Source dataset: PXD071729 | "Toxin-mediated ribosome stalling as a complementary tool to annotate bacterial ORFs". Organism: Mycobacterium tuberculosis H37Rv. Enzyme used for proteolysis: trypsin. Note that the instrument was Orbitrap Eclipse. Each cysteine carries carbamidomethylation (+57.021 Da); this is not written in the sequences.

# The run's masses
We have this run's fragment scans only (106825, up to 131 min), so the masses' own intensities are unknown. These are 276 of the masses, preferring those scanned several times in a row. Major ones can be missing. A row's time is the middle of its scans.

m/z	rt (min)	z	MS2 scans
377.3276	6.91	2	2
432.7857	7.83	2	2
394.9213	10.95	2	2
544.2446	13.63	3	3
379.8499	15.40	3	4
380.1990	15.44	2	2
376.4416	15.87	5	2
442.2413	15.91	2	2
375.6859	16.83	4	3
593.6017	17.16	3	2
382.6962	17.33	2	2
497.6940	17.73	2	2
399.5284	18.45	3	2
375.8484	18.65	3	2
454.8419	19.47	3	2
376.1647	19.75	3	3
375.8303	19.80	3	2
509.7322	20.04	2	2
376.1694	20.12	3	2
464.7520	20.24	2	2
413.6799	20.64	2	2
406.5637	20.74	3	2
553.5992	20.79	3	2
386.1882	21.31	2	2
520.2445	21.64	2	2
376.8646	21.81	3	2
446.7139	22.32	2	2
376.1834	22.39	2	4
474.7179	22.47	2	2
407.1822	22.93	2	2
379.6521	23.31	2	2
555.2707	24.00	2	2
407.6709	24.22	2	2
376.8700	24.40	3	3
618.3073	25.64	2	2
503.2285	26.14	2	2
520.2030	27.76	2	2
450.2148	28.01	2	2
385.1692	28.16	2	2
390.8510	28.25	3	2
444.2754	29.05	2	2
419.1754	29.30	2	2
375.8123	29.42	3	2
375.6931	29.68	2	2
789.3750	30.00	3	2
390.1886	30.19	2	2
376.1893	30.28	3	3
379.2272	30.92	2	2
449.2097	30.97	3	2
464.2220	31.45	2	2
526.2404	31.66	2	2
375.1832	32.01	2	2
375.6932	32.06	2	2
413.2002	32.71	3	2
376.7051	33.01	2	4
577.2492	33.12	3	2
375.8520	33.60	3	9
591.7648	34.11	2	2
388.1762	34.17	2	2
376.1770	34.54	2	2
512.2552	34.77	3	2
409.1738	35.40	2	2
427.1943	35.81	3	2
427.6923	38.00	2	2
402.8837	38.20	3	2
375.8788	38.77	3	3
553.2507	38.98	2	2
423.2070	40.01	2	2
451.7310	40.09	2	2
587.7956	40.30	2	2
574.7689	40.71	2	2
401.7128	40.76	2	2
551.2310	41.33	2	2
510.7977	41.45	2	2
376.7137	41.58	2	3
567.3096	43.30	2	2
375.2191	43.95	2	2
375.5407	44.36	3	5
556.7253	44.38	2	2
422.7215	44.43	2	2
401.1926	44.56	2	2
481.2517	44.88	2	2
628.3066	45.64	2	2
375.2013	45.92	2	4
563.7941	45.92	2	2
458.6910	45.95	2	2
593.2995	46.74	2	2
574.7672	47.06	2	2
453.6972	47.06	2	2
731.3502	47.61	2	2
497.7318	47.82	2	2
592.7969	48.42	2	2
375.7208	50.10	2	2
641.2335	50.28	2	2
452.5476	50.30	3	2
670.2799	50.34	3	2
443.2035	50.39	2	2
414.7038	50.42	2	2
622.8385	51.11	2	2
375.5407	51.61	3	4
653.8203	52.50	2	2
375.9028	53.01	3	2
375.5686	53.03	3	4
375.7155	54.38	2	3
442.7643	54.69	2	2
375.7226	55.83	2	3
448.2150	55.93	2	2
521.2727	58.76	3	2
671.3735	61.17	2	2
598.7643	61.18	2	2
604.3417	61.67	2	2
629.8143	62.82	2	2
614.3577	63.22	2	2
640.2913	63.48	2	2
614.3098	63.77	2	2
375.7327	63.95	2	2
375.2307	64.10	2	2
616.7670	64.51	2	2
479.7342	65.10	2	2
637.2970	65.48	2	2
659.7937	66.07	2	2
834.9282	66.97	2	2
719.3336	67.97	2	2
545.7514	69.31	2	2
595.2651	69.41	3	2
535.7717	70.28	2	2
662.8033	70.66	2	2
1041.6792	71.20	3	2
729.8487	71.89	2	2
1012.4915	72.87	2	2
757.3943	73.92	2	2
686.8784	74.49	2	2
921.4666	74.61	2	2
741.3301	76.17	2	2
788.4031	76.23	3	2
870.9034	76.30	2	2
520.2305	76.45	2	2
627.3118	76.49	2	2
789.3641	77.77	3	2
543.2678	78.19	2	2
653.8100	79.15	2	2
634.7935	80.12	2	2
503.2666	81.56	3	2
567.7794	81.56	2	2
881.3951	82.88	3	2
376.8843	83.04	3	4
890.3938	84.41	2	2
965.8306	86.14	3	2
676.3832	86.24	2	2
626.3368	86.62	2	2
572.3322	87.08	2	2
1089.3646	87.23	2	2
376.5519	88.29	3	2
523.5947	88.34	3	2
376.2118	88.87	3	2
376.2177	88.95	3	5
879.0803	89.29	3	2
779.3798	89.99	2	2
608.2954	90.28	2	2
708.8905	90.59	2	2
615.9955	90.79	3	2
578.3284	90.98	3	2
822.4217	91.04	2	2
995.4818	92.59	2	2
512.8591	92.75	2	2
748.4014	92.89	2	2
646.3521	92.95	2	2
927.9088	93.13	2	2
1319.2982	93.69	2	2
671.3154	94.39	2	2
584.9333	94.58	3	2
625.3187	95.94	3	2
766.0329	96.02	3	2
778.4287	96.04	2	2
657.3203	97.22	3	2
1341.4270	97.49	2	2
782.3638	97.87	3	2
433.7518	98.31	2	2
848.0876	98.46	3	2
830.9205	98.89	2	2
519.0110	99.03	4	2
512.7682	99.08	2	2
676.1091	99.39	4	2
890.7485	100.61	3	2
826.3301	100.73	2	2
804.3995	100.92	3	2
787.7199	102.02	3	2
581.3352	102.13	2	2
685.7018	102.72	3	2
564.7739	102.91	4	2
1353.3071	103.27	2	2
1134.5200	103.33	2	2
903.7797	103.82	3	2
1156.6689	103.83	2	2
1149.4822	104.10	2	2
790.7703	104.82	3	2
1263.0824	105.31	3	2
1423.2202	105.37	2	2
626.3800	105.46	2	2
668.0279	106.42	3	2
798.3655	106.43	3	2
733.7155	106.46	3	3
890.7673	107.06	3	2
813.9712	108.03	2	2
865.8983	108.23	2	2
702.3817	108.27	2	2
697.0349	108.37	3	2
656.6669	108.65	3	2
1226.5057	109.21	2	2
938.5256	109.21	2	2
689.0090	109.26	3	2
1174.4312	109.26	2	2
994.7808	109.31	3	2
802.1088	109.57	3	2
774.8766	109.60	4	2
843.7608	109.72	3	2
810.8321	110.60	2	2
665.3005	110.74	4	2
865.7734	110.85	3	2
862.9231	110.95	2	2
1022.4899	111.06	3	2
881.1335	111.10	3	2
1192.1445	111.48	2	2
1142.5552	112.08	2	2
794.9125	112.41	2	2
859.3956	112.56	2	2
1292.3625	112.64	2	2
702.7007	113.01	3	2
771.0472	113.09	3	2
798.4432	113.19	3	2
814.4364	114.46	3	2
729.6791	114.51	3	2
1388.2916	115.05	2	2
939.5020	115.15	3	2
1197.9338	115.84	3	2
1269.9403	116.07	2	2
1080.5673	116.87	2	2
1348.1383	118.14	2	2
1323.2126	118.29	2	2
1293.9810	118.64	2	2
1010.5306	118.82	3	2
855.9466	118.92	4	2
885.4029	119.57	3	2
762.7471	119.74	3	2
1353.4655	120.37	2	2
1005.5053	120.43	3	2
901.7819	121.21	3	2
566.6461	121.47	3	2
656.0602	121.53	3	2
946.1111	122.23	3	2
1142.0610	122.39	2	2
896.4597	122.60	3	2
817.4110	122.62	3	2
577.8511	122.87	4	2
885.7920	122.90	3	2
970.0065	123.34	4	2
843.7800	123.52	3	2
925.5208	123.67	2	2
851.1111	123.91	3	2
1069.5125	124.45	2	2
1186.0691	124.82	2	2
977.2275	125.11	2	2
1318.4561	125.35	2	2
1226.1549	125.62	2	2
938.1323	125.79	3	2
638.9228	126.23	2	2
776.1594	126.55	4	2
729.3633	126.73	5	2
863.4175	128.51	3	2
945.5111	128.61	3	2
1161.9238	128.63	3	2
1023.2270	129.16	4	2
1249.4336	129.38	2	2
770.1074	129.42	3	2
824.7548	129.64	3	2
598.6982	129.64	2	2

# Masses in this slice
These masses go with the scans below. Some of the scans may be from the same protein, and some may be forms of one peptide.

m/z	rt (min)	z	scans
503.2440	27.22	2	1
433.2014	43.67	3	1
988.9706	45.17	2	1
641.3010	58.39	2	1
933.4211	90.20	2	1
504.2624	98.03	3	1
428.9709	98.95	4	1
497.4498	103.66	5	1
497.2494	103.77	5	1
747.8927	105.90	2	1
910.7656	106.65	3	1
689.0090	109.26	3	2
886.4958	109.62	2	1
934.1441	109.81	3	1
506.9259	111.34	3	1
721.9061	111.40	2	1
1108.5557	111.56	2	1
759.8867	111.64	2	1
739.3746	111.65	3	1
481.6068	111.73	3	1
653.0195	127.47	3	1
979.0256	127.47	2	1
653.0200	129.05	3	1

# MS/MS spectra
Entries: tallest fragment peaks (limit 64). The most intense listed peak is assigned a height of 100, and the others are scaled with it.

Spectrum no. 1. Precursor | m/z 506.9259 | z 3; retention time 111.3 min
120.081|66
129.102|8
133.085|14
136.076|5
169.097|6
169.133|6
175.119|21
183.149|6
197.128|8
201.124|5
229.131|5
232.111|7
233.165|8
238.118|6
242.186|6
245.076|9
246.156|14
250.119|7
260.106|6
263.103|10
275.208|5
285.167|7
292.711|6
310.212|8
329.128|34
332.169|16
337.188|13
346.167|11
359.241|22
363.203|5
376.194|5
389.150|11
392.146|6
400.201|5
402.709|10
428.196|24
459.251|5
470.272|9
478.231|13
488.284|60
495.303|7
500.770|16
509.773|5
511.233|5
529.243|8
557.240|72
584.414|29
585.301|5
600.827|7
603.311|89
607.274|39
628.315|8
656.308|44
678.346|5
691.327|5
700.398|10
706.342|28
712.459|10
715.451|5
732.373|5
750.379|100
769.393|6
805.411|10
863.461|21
Hits:
1. PACVEVLFDELAR: 99%
Protein: Probable acyl-CoA dehydrogenase FadE8 (fadE8, I6X9J0)
Ion assignments: 120.081 -> imm F, 169.097 -> b2+, 175.119 -> y1+, 229.131 -> y2-NH3+, 232.111 -> internal CV-CO, 245.076 -> internal DE, 246.156 -> y2+, 260.106 -> internal CV, 263.103 -> internal FD, 329.128 -> b3+, 359.241 -> y3+, 389.150 -> internal CVE, 392.146 -> internal FDE, 400.201 -> a4+, 428.196 -> b4+, 470.272 -> y4-H2O+, 488.284 -> y4+, 529.243 -> a5+, 557.240 -> b5+, 585.301 -> y5-H2O+, 603.311 -> y5+, 628.315 -> a6+, 656.308 -> b6+, 732.373 -> y6-H2O+, 750.379 -> y6+, 769.393 -> b7+, 863.461 -> y7+

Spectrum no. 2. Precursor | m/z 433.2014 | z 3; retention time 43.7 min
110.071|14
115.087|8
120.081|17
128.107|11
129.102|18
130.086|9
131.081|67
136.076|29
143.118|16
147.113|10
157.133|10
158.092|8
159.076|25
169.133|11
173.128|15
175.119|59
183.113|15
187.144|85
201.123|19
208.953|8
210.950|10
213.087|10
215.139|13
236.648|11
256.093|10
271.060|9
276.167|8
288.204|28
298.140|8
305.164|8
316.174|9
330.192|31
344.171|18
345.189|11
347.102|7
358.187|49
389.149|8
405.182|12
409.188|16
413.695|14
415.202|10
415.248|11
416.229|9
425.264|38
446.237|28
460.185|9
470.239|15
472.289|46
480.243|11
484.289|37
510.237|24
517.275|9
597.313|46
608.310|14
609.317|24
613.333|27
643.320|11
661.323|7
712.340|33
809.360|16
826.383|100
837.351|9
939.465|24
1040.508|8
Hits:
1. LDCALGSATSM[Oxidation]R: 90%
Protein: Probable acyl-CoA dehydrogenase FadE8 (fadE8, I6X9J0)
Ion assignments: 158.092 -> y1-NH3+, 175.119 -> y1+, 201.123 -> a2+, 345.189 -> y3-CH4SO+, 389.149 -> b3+, 409.188 -> y3+, 446.237 -> y4-CH4SO+, 460.185 -> b4+, 510.237 -> y4+, 517.275 -> y5-CH4SO+, 661.323 -> y7-CH4SO+
Looks chimeric with: SAVTLNDGDHIR (3+), giving 159.076 -> b2+, 288.204 -> y2+, 425.264 -> y3+, 597.313 -> y5+, 712.340 -> y6+, 826.383 -> y7+, 939.465 -> y8+, 1040.508 -> y9+

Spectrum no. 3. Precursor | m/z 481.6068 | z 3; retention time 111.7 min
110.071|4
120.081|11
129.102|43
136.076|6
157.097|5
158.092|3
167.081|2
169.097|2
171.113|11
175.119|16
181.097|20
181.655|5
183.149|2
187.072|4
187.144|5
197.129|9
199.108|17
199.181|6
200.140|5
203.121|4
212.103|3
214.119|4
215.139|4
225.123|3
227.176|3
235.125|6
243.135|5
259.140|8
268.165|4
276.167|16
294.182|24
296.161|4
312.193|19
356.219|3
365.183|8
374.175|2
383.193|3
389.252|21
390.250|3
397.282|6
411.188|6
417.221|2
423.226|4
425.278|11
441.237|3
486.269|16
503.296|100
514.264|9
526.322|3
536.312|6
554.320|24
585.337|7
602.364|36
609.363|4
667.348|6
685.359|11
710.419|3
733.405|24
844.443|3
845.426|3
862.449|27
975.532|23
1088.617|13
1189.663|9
Hits:
1. GVPTIIEMVNLTR: 99%
Protein: Probable acyl-CoA dehydrogenase FadE8 (fadE8, I6X9J0)
Ion assignments: 129.102 -> a2+, 157.097 -> b2+, 158.092 -> y1-NH3+, 171.113 -> internal PT-CO, 175.119 -> y1+, 181.097 -> internal PT-H2O, 187.144 -> internal TI-CO, 197.129 -> internal VP, 199.108 -> internal PT, 199.181 -> internal II-CO, 214.119 -> internal VN, 215.139 -> internal TI, 225.123 -> internal IE-H2O, 227.176 -> internal II, 243.135 -> internal IE, 259.140 -> y2-NH3+, 276.167 -> y2+, 294.182 -> internal PTI-H2O, 312.193 -> internal PTI, 356.219 -> internal IIE, 374.175 -> internal IEM, 389.252 -> y3+, 425.278 -> internal PTII, 486.269 -> y4-NH3+, 503.296 -> y4+, 554.320 -> internal PTIIE, 585.337 -> y5-NH3+, 602.364 -> y5+, 685.359 -> internal PTIIEM, 733.405 -> y6+, 844.443 -> y7-H2O+, 845.426 -> y7-NH3+, 862.449 -> y7+, 975.532 -> y8+, 1088.617 -> y9+, 1189.663 -> y10+

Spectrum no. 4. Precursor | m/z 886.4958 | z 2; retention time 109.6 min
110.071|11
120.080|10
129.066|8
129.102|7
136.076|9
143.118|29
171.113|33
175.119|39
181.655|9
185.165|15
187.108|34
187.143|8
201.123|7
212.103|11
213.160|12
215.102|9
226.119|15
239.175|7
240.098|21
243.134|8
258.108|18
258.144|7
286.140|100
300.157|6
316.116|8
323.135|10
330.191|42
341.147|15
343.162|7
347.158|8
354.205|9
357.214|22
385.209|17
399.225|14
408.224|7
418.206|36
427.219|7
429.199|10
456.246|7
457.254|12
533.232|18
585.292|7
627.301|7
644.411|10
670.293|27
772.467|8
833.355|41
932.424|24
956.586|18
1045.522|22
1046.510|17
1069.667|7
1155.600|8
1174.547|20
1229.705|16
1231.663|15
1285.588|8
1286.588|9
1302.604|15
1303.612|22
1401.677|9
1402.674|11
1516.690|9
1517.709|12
Hits:
1. IAEDICLALQGSLLVR selected as M+1: 90%
Protein: Probable acyl-CoA dehydrogenase FadE8 (fadE8, I6X9J0)
Ion assignments: 175.119 -> y1+, 429.199 -> b4+, 644.411 -> y6+, 772.467 -> y7+, 956.586 -> y9+, 1069.667 -> y10+, 1229.705 -> y11+

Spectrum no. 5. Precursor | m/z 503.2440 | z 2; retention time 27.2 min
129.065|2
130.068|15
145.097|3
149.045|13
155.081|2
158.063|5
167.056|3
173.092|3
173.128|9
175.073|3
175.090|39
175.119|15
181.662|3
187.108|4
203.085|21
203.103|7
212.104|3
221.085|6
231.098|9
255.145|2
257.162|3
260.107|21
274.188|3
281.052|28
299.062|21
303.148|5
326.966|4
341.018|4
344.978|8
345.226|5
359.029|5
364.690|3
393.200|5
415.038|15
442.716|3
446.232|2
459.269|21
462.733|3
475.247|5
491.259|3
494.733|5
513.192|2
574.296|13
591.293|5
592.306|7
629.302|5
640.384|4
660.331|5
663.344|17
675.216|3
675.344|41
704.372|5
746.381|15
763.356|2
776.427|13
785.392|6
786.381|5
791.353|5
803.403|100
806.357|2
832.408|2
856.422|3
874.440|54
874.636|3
Hits:
1. MAGATDNAVR: 99%
Protein: Probable acyl-CoA dehydrogenase FadE8 (fadE8, I6X9J0)
Ion assignments: 129.065 -> internal AG, 145.097 -> internal AT-CO, 155.081 -> internal AT-H2O, 173.092 -> internal AT, 175.090 -> a2+, 175.119 -> y1+, 203.085 -> b2+, 257.162 -> y2-NH3+, 260.107 -> b3+, 274.188 -> y2+, 345.226 -> y3+, 364.690 -> y7-H2O++, 393.200 -> y8-H2O++, 459.269 -> y4+, 494.733 -> parent-NH3++, 574.296 -> y5+, 675.344 -> y6+, 746.381 -> y7+, 785.392 -> y8-H2O+, 786.381 -> y8-NH3+, 803.403 -> y8+, 856.422 -> y9-H2O+, 874.440 -> y9+

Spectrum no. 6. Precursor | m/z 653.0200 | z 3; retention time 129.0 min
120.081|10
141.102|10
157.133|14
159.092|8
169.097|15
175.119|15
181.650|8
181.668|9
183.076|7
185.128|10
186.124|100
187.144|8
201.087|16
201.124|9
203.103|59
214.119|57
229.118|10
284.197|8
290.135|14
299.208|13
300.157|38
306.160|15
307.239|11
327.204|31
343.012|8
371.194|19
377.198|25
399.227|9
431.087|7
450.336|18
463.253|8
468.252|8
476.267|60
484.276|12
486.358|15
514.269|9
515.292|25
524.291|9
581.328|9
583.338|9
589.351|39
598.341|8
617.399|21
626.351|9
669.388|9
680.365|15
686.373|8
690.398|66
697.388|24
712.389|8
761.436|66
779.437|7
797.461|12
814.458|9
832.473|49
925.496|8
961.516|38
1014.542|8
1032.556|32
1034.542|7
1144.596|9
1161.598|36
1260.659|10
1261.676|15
Hits:
1. NVLADLAVEAEAATIVAMR: 99%
Protein: Probable acyl-CoA dehydrogenase FadE8 (fadE8, I6X9J0)
Ion assignments: 157.133 -> internal LA-CO, 175.119 -> y1+, 183.076 -> internal EA-H2O, 185.128 -> internal LA, 186.124 -> a2+, 201.087 -> internal EA, 201.124 -> internal DL-CO, 214.119 -> b2+, 229.118 -> internal DL, 284.197 -> internal VLA, 299.208 -> a3+, 300.157 -> internal LAD, 306.160 -> y2+, 327.204 -> b3+, 371.194 -> internal ADLA, 377.198 -> y3+, 399.227 -> internal VLAD, 476.267 -> y4+, 589.351 -> y5+, 626.351 -> b6+, 680.365 -> b7-NH3+, 690.398 -> y6+, 697.388 -> b7+, 761.436 -> y7+, 779.437 -> b8-NH3+, 814.458 -> y8-H2O+, 832.473 -> y8+, 925.496 -> b9+, 961.516 -> y9+, 1014.542 -> y10-H2O+, 1032.556 -> y10+, 1161.598 -> y11+, 1260.659 -> y12+

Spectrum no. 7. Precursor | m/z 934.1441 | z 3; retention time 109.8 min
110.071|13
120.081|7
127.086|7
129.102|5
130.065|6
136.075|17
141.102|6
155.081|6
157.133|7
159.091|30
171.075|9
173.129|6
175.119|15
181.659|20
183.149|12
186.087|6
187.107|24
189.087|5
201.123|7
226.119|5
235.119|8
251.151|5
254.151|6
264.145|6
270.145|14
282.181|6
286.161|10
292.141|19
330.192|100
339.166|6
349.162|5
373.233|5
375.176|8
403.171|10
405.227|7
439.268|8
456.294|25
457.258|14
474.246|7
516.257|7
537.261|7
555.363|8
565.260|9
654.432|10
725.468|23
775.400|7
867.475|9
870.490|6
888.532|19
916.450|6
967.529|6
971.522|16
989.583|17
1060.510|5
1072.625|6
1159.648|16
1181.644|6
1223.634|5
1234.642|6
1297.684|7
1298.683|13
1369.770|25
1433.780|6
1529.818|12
Hits:
1. TSVWTVEPGHICPISM[Oxidation]TYAVVPALR: 90%
Protein: Probable acyl-CoA dehydrogenase FadE8 (fadE8, I6X9J0)
Ion assignments: 110.071 -> imm H, 136.075 -> imm Y, 159.091 -> imm W, 171.075 -> b2-H2O+, 175.119 -> y1+, 189.087 -> b2+, 270.145 -> b3-H2O+, 282.181 -> internal PAL, 292.141 -> internal PGH, 405.227 -> internal PGHI, 439.268 -> y4-NH3+, 456.294 -> y4+, 555.363 -> y5+, 565.260 -> internal PGHIC, 654.432 -> y6+, 725.468 -> y7+, 888.532 -> y8+, 989.583 -> y9+, 1159.648 -> y11-CH4SO+, 1433.780 -> y13+, 1529.818 -> y14-CH4SO+

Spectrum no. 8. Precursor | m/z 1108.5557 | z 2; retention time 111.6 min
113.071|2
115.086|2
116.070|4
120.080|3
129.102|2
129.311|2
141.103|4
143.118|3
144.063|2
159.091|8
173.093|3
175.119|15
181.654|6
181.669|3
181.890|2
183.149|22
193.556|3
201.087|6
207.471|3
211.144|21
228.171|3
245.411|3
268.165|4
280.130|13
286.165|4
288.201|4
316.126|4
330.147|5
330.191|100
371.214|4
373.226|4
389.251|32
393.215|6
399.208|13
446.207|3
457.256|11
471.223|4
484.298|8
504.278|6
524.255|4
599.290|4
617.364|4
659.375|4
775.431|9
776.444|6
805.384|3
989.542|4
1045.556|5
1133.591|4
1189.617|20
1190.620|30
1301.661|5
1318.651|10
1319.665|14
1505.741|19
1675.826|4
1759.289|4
Hits:
1. EAPLMGIWEGSGNVSALDTLR: 99%
Protein: Probable acyl-CoA dehydrogenase FadE8 (fadE8, I6X9J0)
Ion assignments: 159.091 -> imm W, 173.093 -> a2+, 175.119 -> y1+, 201.087 -> b2+, 280.130 -> b3-H2O+, 288.201 -> y2+, 316.126 -> internal GSGN, 389.251 -> y3+, 393.215 -> b4-H2O+, 399.208 -> internal PLMG, 504.278 -> y4+, 524.255 -> b5-H2O+, 599.290 -> b6+, 617.364 -> y5+, 775.431 -> y7+, 1045.556 -> y10+, 1189.617 -> y12+, 1318.651 -> y13+, 1319.665 -> y13+ M+1

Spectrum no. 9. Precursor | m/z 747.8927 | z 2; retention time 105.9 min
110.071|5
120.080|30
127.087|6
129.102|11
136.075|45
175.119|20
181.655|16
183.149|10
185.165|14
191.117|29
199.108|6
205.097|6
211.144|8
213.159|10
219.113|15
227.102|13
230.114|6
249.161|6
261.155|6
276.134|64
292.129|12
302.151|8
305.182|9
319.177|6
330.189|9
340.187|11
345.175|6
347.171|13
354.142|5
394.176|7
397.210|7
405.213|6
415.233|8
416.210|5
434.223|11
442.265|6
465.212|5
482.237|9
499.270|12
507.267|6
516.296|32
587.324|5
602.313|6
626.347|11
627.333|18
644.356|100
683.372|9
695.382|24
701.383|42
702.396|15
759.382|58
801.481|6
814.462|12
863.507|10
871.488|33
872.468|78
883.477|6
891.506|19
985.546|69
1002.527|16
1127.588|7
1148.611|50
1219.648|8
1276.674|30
Hits:
1. AFGAYLIDQPLMR: 99%
Protein: Probable acyl-CoA dehydrogenase FadE8 (fadE8, I6X9J0)
Ion assignments: 120.080 -> imm F, 136.075 -> imm Y, 175.119 -> y1+, 183.149 -> internal PL-CO, 191.117 -> a2+, 205.097 -> internal FG, 211.144 -> internal PL, 219.113 -> b2+, 276.134 -> b3+, 292.129 -> internal GAY, 319.177 -> a4+, 347.171 -> b4+, 405.213 -> internal GAYL, 499.270 -> y4-NH3+, 516.296 -> y4+, 627.333 -> y5-NH3+, 644.356 -> y5+, 759.382 -> y6+, 872.468 -> y7+, 985.546 -> y8+, 1148.611 -> y9+, 1219.648 -> y10+, 1276.674 -> y11+
Looks chimeric with: IVSTGVSGLSPEIMGLGPIEASK (3+), giving 213.159 -> b2+, 305.182 -> y3+, 434.223 -> y4+, 701.383 -> b8+, 814.462 -> b9+, 871.488 -> y9+, 1002.527 -> y10+, 1127.588 -> b12+

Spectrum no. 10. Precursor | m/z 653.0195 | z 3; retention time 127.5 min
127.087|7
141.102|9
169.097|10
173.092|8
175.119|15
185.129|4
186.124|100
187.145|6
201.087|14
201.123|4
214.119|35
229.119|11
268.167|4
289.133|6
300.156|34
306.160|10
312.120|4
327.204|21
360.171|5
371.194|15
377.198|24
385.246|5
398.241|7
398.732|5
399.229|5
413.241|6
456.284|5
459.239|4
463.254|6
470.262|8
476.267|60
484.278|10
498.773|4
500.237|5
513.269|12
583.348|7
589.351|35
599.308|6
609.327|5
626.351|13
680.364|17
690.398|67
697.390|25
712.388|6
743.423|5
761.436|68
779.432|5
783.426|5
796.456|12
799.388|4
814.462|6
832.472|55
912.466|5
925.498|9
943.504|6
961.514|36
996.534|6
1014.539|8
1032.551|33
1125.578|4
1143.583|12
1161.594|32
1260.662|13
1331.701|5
Same precursor as scan 6, but 2 min earlier. Recurring here: that scan's y5+, y6+, y7+, y8+, y9+, y10+, y11+ and y12+.
Hits:
1. NVLADLAVEAEAATIVAMR: 99%
Protein: Probable acyl-CoA dehydrogenase FadE8 (fadE8, I6X9J0)
Ion assignments: 173.092 -> internal AT, 175.119 -> y1+, 185.129 -> internal LA, 186.124 -> a2+, 201.087 -> internal EA, 201.123 -> internal DL-CO, 214.119 -> b2+, 229.119 -> internal DL, 289.133 -> y2-NH3+, 300.156 -> internal LAD, 306.160 -> y2+, 327.204 -> b3+, 360.171 -> y3-NH3+, 371.194 -> internal ADLA, 377.198 -> y3+, 385.246 -> internal ATIV, 398.241 -> b4+, 413.241 -> internal LADL, 459.239 -> y4-NH3+, 476.267 -> y4+, 513.269 -> b5+, 589.351 -> y5+, 609.327 -> b6-NH3+, 626.351 -> b6+, 680.364 -> b7-NH3+, 690.398 -> y6+, 697.390 -> b7+, 743.423 -> y7-H2O+, 761.436 -> y7+, 779.432 -> b8-NH3+, 796.456 -> b8+, 814.462 -> y8-H2O+, 832.472 -> y8+, 925.498 -> b9+, 943.504 -> y9-H2O+, 961.514 -> y9+, 996.534 -> b10+, 1014.539 -> y10-H2O+, 1032.551 -> y10+, 1125.578 -> b11+, 1143.583 -> y11-H2O+, 1161.594 -> y11+, 1260.662 -> y12+, 1331.701 -> y13+

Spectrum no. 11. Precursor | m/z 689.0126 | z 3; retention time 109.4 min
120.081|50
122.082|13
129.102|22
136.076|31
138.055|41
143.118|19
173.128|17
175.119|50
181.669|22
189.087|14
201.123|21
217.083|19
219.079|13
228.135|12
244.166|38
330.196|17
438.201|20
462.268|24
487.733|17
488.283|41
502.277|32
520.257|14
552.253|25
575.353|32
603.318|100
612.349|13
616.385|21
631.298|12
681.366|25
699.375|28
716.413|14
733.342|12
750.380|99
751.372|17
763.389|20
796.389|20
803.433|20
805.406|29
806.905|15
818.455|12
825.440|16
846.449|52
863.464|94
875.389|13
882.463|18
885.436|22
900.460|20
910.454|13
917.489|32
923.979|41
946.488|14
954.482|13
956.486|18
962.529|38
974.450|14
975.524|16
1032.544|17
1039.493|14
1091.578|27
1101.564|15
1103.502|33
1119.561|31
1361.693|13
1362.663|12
Against scan 1, the neutral mass is about 546.26 Da heavier. Recurring here: that scan's y1+, y4+, y5+, y6+ and y7+. Moved by the same mass: that scan's b3+ to 875.389 (b8+ here), b4+ to 974.450 (b9+ here), b5+ to 1103.502 (b10+ here).
Hits:
1. AM[Oxidation]ATRPACVEVLFDELAR: 99%
Protein: Probable acyl-CoA dehydrogenase FadE8 (fadE8, I6X9J0)
Ion assignments: 120.081 -> imm F, 175.119 -> y1+, 219.079 -> b2+, 438.201 -> b8++, 487.733 -> b9++, 488.283 -> y4+, 552.253 -> b10++, 603.318 -> y5+, 750.380 -> y6+, 751.372 -> y13-NH3++, 863.464 -> y7+, 875.389 -> b8+, 910.454 -> b9-CH4SO+, 923.979 -> y16++, 962.529 -> y8+, 974.450 -> b9+, 1091.578 -> y9+, 1103.502 -> b10+

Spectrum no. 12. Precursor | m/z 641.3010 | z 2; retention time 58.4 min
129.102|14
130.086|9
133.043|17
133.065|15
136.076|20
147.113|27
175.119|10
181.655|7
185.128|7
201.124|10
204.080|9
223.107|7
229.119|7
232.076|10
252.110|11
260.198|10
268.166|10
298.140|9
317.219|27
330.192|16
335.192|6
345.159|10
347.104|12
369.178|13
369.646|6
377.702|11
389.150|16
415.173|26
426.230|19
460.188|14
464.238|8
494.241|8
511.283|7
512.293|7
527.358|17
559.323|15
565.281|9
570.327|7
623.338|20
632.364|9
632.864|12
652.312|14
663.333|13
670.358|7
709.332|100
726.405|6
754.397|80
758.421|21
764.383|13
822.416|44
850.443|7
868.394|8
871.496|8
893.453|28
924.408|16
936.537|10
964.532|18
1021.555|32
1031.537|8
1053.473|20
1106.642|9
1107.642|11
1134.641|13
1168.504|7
Against scan 2, this peptide measures about 15.99 Da lighter. The peaks in common include that scan's b3+, b4+ and y1+. Shifted by that mass: that scan's y4+ to 494.241.
Hits:
1. LDCALGSATSMR: 99%
Protein: Probable acyl-CoA dehydrogenase FadE8 (fadE8, I6X9J0)
Ion assignments: 133.043 -> imm C(cam), 175.119 -> y1+, 201.124 -> a2+, 229.119 -> b2+, 345.159 -> internal CAL, 347.104 -> internal DCA, 389.150 -> b3+, 460.188 -> b4+, 494.241 -> y4+, 565.281 -> y5+, 652.312 -> y6+, 709.332 -> y7+, 822.416 -> y8+, 893.453 -> y9+, 1168.504 -> y11+
Looks chimeric with: NHYPQDLECTAQESTK (3+), giving 147.113 -> y1+, 252.110 -> b2+, 335.192 -> y3+, 415.173 -> b3+, 464.238 -> y4+, 663.333 -> y6+, 764.383 -> y7+, 868.394 -> b7+, 924.408 -> y8+

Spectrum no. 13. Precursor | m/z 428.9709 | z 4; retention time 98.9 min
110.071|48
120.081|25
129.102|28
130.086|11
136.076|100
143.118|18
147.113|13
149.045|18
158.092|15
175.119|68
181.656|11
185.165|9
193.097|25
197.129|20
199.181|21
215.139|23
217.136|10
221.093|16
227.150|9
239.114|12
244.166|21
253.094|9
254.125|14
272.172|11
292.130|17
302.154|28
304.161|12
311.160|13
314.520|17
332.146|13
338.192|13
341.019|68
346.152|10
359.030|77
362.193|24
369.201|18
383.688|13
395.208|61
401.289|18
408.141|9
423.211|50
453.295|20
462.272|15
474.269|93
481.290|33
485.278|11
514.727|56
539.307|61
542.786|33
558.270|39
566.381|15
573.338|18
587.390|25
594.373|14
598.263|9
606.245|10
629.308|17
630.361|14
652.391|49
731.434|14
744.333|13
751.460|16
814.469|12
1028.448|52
Hits:
1. NRPILHTHDAYGYR: 99%
Protein: Probable acyl-CoA dehydrogenase FadE8 (fadE8, I6X9J0)
Ion assignments: 110.071 -> imm H, 136.076 -> imm Y, 158.092 -> y1-NH3+, 175.119 -> y1+, 254.125 -> b2-NH3+, 292.130 -> internal AYG, 362.193 -> b9+++, 395.208 -> y3+, 453.295 -> a4+, 481.290 -> b4+, 485.278 -> b8++, 542.786 -> b9++, 558.270 -> y4+, 566.381 -> a5+, 594.373 -> b5+, 629.308 -> y5+, 731.434 -> b6+, 744.333 -> y6+, 814.469 -> b7-H2O+
Looks chimeric with: REHPTYEDIVGLER (4+), giving 304.161 -> y2+, 423.211 -> b3+, 474.269 -> y4+, 573.338 -> y5+, 1028.448 -> b8+

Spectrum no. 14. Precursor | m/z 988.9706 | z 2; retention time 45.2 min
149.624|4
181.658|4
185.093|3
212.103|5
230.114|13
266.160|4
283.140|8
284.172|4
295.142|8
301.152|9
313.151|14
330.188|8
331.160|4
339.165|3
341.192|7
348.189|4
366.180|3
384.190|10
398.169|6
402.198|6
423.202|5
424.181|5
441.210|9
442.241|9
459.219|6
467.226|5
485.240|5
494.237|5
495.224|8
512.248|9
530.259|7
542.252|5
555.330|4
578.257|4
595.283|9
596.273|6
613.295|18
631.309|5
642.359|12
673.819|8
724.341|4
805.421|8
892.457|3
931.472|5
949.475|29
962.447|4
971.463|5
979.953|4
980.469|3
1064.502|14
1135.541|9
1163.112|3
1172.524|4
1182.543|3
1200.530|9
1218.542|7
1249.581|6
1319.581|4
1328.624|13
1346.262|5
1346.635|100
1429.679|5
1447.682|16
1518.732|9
Hits:
1. AGTTQATPNADGSYSLTGHK: 99%
Protein: Probable acyl-CoA dehydrogenase FadE8 (fadE8, I6X9J0)
Ion assignments: 212.103 -> b3-H2O+, 230.114 -> b3+, 266.160 -> y2-H2O+, 283.140 -> internal PNA, 284.172 -> y2+, 301.152 -> internal TQA, 313.151 -> b4-H2O+, 331.160 -> b4+, 341.192 -> y3+, 384.190 -> internal ATPN, 398.169 -> internal PNAD, 402.198 -> internal TTQA, 441.210 -> b5-H2O+, 442.241 -> y4+, 459.219 -> b5+, 512.248 -> b6-H2O+, 530.259 -> b6+, 555.330 -> y5+, 613.295 -> b7-H2O+, 631.309 -> b7+, 642.359 -> y6+, 673.819 -> y13++, 724.341 -> y14++, 805.421 -> y7+, 892.457 -> y8+, 931.472 -> y9-H2O+, 949.475 -> y9+, 979.953 -> parent-H2O++, 980.469 -> parent-NH3++, 1064.502 -> y10+, 1135.541 -> y11+, 1172.524 -> b13+, 1249.581 -> y12+, 1328.624 -> y13-H2O+, 1346.635 -> y13+, 1429.679 -> y14-H2O+, 1447.682 -> y14+, 1518.732 -> y15+

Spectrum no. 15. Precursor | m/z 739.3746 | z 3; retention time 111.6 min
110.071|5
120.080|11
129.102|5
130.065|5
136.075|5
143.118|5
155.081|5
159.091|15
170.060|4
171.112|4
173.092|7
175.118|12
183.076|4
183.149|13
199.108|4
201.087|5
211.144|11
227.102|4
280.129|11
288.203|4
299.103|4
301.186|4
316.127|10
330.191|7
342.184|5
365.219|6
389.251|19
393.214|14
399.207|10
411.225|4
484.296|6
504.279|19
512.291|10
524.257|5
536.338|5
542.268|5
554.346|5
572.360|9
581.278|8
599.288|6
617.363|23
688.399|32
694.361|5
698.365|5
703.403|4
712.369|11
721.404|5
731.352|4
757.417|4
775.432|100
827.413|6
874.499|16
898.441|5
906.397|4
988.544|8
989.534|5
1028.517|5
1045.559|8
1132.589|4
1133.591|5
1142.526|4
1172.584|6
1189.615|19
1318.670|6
Same neutral mass as scan 8, at another charge and at about the same time. Recurring here: scan 8's y2+, y3+, y4+, y5+, y7+, y10+, y12+ and y13+.
Hits:
1. EAPLMGIWEGSGNVSALDTLR: 99%
Protein: Probable acyl-CoA dehydrogenase FadE8 (fadE8, I6X9J0)
Ion assignments: 143.118 -> internal GI-CO, 159.091 -> imm W, 171.112 -> internal GI, 173.092 -> a2+, 175.118 -> y1+, 183.076 -> b2-H2O+, 183.149 -> internal PL-CO, 201.087 -> b2+, 211.144 -> internal PL, 280.129 -> b3-H2O+, 288.203 -> y2+, 316.127 -> internal WE, 342.184 -> internal PLM, 389.251 -> y3+, 393.214 -> b4-H2O+, 399.207 -> internal PLMG, 411.225 -> b4+, 504.279 -> y4+, 512.291 -> internal PLMGI, 524.257 -> b5-H2O+, 542.268 -> b5+, 581.278 -> b6-H2O+, 599.288 -> b6+, 617.363 -> y5+, 688.399 -> y6+, 694.361 -> b7-H2O+, 712.369 -> b7+, 757.417 -> y7-H2O+, 775.432 -> y7+, 874.499 -> y8+, 898.441 -> b8+, 988.544 -> y9+, 1045.559 -> y10+, 1132.589 -> y11+, 1133.591 -> y11+ M+1, 1172.584 -> y12-NH3+, 1189.615 -> y12+, 1318.670 -> y13+

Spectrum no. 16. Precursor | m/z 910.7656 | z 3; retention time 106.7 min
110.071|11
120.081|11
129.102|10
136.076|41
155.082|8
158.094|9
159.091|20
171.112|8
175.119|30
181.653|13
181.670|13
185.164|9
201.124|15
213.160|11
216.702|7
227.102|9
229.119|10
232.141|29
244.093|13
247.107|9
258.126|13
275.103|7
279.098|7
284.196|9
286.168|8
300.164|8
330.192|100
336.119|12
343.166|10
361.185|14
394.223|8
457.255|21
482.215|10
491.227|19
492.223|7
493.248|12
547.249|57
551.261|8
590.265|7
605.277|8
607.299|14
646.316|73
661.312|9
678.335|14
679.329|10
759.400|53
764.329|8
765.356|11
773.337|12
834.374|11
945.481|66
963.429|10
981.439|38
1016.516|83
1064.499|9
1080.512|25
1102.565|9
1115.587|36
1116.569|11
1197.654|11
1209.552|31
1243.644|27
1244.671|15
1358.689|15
Hits:
1. LGNHANASSEVEYDGAVAWLVGEEGR: 99%
Protein: Probable acyl-CoA dehydrogenase FadE8 (fadE8, I6X9J0)
Ion assignments: 110.071 -> imm H, 136.076 -> imm Y, 158.094 -> y1-NH3+, 159.091 -> imm W, 171.112 -> b2+, 175.119 -> y1+, 185.164 -> internal LV-CO, 201.124 -> internal EV-CO, 213.160 -> internal LV, 229.119 -> internal EV, 232.141 -> y2+, 244.093 -> internal DGA, 258.126 -> internal AW, 279.098 -> internal YD, 336.119 -> internal YDG, 343.166 -> y3-H2O+, 361.185 -> y3+, 482.215 -> b10-H2O++, 491.227 -> b10++, 493.248 -> b5+, 547.249 -> y5+, 590.265 -> b6-NH3+, 605.277 -> b12++, 607.299 -> b6+, 646.316 -> y6+, 661.312 -> b7-NH3+, 678.335 -> b7+, 759.400 -> y7+, 764.329 -> b15-NH3++, 765.356 -> b8+, 834.374 -> b9-H2O+, 945.481 -> y8+, 963.429 -> b10-H2O+, 981.439 -> b10+, 1016.516 -> y9+, 1080.512 -> b11+, 1115.587 -> y10+, 1209.552 -> b12+, 1243.644 -> y12+, 1358.689 -> y13+

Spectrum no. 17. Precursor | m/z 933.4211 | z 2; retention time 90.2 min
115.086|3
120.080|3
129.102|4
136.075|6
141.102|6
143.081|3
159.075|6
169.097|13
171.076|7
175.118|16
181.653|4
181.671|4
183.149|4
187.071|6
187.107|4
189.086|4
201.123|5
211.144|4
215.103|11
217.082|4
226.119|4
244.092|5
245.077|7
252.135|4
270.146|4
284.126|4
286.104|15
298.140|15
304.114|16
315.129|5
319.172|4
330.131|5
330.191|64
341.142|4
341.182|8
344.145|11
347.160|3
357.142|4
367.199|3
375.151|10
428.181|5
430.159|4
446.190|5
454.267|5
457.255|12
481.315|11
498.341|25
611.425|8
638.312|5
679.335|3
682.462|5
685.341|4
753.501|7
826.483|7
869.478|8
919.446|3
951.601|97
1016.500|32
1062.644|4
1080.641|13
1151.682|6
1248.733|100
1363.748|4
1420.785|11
Hits:
1. VDEVEYDPAYHELMR: 90%
Protein: Probable acyl-CoA dehydrogenase FadE8 (fadE8, I6X9J0)
Ion assignments: 136.075 -> imm Y, 175.118 -> y1+, 187.107 -> a2+, 215.103 -> b2+, 344.145 -> b3+, 685.341 -> y5+, 919.446 -> y7+, 1016.500 -> y8+

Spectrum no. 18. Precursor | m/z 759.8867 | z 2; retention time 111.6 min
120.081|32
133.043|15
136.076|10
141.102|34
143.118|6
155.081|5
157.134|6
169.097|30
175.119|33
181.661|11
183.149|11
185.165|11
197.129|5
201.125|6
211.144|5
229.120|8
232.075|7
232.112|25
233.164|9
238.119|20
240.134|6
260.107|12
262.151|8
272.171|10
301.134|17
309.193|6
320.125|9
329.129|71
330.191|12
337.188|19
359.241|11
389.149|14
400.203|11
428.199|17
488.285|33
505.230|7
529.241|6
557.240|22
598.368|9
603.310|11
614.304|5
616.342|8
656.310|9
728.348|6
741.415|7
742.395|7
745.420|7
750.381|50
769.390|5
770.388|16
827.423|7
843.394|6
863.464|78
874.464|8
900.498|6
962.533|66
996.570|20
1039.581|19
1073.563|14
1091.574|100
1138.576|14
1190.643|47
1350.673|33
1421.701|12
The same neutral mass as scan 1, in a different charge state and at about the same time. The peaks in common include scan 1's b6+, b7+, y1+, y3+, y4+, y5+, y6+ and y7+.
Hits:
1. PACVEVLFDELAR: 99%
Protein: Probable acyl-CoA dehydrogenase FadE8 (fadE8, I6X9J0)
Ion assignments: 120.081 -> imm F, 133.043 -> imm C(cam), 141.102 -> a2+, 169.097 -> b2+, 175.119 -> y1+, 201.125 -> internal VE-CO, 229.120 -> internal VE, 232.075 -> internal AC, 232.112 -> internal CV-CO, 260.107 -> internal CV, 301.134 -> a3+, 329.129 -> b3+, 359.241 -> y3+, 389.149 -> internal CVE, 400.203 -> a4+, 428.199 -> b4+, 488.285 -> y4+, 505.230 -> internal LFDE, 529.241 -> a5+, 557.240 -> b5+, 603.310 -> y5+, 656.310 -> b6+, 750.381 -> y6+, 769.390 -> b7+, 863.464 -> y7+, 962.533 -> y8+, 1073.563 -> y9-H2O+, 1091.574 -> y9+, 1190.643 -> y10+, 1350.673 -> y11+, 1421.701 -> y12+

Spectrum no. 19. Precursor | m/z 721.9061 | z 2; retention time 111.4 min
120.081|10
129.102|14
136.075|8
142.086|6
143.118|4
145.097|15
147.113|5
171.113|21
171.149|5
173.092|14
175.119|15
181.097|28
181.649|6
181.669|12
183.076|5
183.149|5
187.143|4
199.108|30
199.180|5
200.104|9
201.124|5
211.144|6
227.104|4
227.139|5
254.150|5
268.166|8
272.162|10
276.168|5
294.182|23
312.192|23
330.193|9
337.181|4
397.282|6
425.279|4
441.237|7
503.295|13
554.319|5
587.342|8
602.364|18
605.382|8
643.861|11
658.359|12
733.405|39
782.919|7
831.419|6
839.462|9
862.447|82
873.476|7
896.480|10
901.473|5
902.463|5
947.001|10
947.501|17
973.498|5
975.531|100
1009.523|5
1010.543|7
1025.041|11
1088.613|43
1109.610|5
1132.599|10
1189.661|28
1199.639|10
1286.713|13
The same neutral mass as scan 3, at another charge and at about the same time. Shared peaks include that scan's y2+, y4+, y5+, y6+, y7+, y8+, y9+ and y10+.
Hits:
1. GVPTIIEMVNLTR: 99%
Protein: Probable acyl-CoA dehydrogenase FadE8 (fadE8, I6X9J0)
Ion assignments: 129.102 -> a2+, 171.113 -> internal PT-CO, 175.119 -> y1+, 181.097 -> internal PT-H2O, 199.108 -> internal PT, 254.150 -> b3+, 276.168 -> y2+, 294.182 -> internal PTI-H2O, 312.192 -> internal PTI, 425.279 -> internal PTII, 503.295 -> y4+, 554.319 -> internal PTIIE, 602.364 -> y5+, 643.861 -> y11++, 733.405 -> y6+, 862.447 -> y7+, 975.531 -> y8+, 1088.613 -> y9+, 1189.661 -> y10+, 1286.713 -> y11+

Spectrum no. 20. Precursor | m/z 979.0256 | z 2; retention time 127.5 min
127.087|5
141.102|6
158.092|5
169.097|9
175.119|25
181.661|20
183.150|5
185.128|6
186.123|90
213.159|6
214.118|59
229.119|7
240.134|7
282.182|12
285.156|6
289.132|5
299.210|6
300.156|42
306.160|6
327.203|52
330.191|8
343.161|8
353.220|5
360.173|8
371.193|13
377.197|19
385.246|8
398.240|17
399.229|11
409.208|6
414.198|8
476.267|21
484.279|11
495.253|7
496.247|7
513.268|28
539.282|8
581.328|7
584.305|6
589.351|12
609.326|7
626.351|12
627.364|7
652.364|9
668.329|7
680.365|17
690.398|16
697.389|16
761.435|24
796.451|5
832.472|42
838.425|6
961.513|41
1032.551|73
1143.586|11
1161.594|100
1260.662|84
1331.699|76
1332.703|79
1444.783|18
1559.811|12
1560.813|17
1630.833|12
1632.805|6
The same neutral mass as scan 10, at another charge and at about the same time. The peaks in common include that scan's y6+, y7+, y8+, y9+, y10+, y11+, y12+ and y13+.
Hits:
1. NVLADLAVEAEAATIVAMR: 99%
Protein: Probable acyl-CoA dehydrogenase FadE8 (fadE8, I6X9J0)
Ion assignments: 158.092 -> y1-NH3+, 175.119 -> y1+, 185.128 -> internal LA, 186.123 -> a2+, 213.159 -> internal VL, 214.118 -> b2+, 229.119 -> internal DL, 289.132 -> y2-NH3+, 299.210 -> a3+, 300.156 -> internal LAD, 306.160 -> y2+, 327.203 -> b3+, 343.161 -> internal AEAA, 360.173 -> y3-NH3+, 371.193 -> internal ADLA, 377.197 -> y3+, 385.246 -> internal ATIV, 398.240 -> b4+, 476.267 -> y4+, 495.253 -> b5-H2O+, 513.268 -> b5+, 589.351 -> y5+, 609.326 -> b6-NH3+, 626.351 -> b6+, 680.365 -> b7-NH3+, 690.398 -> y6+, 697.389 -> b7+, 761.435 -> y7+, 796.451 -> b8+, 832.472 -> y8+, 961.513 -> y9+, 1032.551 -> y10+, 1143.586 -> y11-H2O+, 1161.594 -> y11+, 1260.662 -> y12+, 1331.699 -> y13+, 1332.703 -> y13+ M+1, 1444.783 -> y14+, 1559.811 -> y15+, 1560.813 -> y15+ M+1

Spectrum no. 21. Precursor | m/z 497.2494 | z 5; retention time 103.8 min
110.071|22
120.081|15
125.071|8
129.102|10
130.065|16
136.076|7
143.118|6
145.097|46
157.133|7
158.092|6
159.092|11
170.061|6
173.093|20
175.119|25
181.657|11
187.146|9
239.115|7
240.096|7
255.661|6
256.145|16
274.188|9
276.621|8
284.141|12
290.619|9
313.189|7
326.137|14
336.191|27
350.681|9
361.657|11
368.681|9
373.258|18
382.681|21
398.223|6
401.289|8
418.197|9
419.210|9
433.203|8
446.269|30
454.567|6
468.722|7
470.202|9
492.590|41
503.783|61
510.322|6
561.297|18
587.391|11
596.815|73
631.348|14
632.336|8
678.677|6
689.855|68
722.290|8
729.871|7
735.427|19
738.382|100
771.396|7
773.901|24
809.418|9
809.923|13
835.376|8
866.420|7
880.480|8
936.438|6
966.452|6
Hits:
1. TAITHGM[Oxidation]HAAPWADDRPGAHVVR: 99%
Protein: Probable acyl-CoA dehydrogenase FadE8 (fadE8, I6X9J0)
Ion assignments: 110.071 -> imm H, 145.097 -> a2+, 158.092 -> y1-NH3+, 159.092 -> imm W, 173.093 -> b2+, 175.119 -> y1+, 239.115 -> internal TH, 255.661 -> y4++, 256.145 -> internal PW-CO, 274.188 -> y2+, 284.141 -> internal PW, 336.191 -> y9+++, 373.258 -> y3+, 433.203 -> b8++, 446.269 -> y8++, 468.722 -> b9++, 470.202 -> internal PWAD, 492.590 -> y13+++, 503.783 -> y9++, 561.297 -> y10++, 596.815 -> y11++, 689.855 -> y12++, 729.871 -> y13-NH3++, 735.427 -> y7+, 738.382 -> y13++, 773.901 -> y14++, 809.418 -> y15++, 809.923 -> y15++ M+1, 936.438 -> b9+

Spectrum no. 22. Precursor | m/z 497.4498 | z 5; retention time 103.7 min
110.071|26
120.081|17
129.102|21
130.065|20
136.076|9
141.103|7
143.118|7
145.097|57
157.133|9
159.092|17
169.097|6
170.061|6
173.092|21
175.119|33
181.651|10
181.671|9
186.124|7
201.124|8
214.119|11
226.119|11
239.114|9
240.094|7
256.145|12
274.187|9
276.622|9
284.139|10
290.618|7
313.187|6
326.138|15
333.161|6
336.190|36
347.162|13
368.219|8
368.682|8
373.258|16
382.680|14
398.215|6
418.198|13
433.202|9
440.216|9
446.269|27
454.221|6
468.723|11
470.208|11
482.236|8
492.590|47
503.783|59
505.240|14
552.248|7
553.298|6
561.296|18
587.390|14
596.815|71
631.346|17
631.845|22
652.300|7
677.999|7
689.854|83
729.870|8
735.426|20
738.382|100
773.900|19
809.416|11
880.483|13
Hits:
1. TAITHGM[Oxidation]HAAPWADDRPGAHVVR selected as M+1: 98%
Protein: Probable acyl-CoA dehydrogenase FadE8 (fadE8, I6X9J0)
Ion assignments: 110.071 -> imm H, 141.103 -> internal AP-CO, 145.097 -> a2+, 159.092 -> imm W, 169.097 -> internal AP, 173.092 -> b2+, 175.119 -> y1+, 226.119 -> internal PGA, 239.114 -> internal TH, 256.145 -> internal PW-CO, 274.187 -> y2+, 284.139 -> internal PW, 336.190 -> y9+++, 368.219 -> y7++, 373.258 -> y3+, 398.215 -> y11+++, 433.202 -> b8++, 440.216 -> y20^5, 446.269 -> y8++, 468.723 -> b9++, 470.208 -> internal PWAD, 492.590 -> y13+++, 503.783 -> y9++, 561.296 -> y10++, 596.815 -> y11++, 689.854 -> y12++, 729.870 -> y13-NH3++, 735.426 -> y7+, 738.382 -> y13++, 773.900 -> y14++, 809.416 -> y15++

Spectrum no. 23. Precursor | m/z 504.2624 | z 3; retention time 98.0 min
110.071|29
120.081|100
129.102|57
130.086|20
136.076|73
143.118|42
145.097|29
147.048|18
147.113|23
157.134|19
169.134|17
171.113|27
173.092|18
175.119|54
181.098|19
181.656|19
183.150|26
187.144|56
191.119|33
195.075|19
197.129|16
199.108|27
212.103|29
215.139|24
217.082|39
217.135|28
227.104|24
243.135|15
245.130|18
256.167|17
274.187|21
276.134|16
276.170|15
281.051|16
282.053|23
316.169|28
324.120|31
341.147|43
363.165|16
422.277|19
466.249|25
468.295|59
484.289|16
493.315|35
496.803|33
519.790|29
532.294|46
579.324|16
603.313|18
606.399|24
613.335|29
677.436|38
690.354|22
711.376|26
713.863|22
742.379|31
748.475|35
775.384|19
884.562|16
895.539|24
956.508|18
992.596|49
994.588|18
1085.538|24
Against scan 9, the neutral mass is about 15.99 Da heavier. Recurring here: that scan's b3+ and y1+. Shifted by that mass: that scan's y4+ to 532.294, y6+ to 775.384.
Hits:
1. AFGAYLIDQPLM[Oxidation]R: 90%
Protein: Probable acyl-CoA dehydrogenase FadE8 (fadE8, I6X9J0)
Ion assignments: 120.081 -> imm F, 136.076 -> imm Y, 175.119 -> y1+, 191.119 -> a2+, 276.134 -> b3+, 468.295 -> y4-CH4SO+, 532.294 -> y4+, 711.376 -> y12-H2O++, 775.384 -> y6+

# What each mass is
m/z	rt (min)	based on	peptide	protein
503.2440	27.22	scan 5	MAGATDNAVR	fadE8
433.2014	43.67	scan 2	LDCALGSATSM[Oxidation]R	fadE8
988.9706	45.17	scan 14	AGTTQATPNADGSYSLTGHK	fadE8
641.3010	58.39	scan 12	LDCALGSATSMR	fadE8
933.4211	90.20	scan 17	VDEVEYDPAYHELMR	fadE8
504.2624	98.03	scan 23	AFGAYLIDQPLM[Oxidation]R	fadE8
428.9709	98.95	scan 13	NRPILHTHDAYGYR	fadE8
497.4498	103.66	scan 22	TAITHGM[Oxidation]HAAPWADDRPGAHVVR selected as M+1	fadE8
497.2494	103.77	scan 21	TAITHGM[Oxidation]HAAPWADDRPGAHVVR	fadE8
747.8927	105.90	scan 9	AFGAYLIDQPLMR	fadE8
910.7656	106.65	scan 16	LGNHANASSEVEYDGAVAWLVGEEGR	fadE8
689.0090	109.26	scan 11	AM[Oxidation]ATRPACVEVLFDELAR	fadE8
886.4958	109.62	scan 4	IAEDICLALQGSLLVR selected as M+1	fadE8
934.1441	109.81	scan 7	TSVWTVEPGHICPISM[Oxidation]TYAVVPALR	fadE8
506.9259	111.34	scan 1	PACVEVLFDELAR	fadE8
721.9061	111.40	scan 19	GVPTIIEMVNLTR	fadE8
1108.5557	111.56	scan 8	EAPLMGIWEGSGNVSALDTLR	fadE8
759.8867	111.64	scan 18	PACVEVLFDELAR	fadE8
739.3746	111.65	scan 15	EAPLMGIWEGSGNVSALDTLR	fadE8
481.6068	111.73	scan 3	GVPTIIEMVNLTR	fadE8
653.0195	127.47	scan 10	NVLADLAVEAEAATIVAMR	fadE8
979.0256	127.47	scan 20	NVLADLAVEAEAATIVAMR	fadE8
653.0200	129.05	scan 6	NVLADLAVEAEAATIVAMR	fadE8

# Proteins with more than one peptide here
- Scans 1, 2, 3, 4, 5, 6, 7, 8, 9, 10, 11, 12, 13, 14, 15, 16, 17, 18, 19, 20, 21, 22 and 23: 15 peptides of Probable acyl-CoA dehydrogenase FadE8 (fadE8, I6X9J0). These scans cover residues 63-114, 118-142, 190-209, 256-306, 321-362, 414-452 and 484-499 of its 542 residues.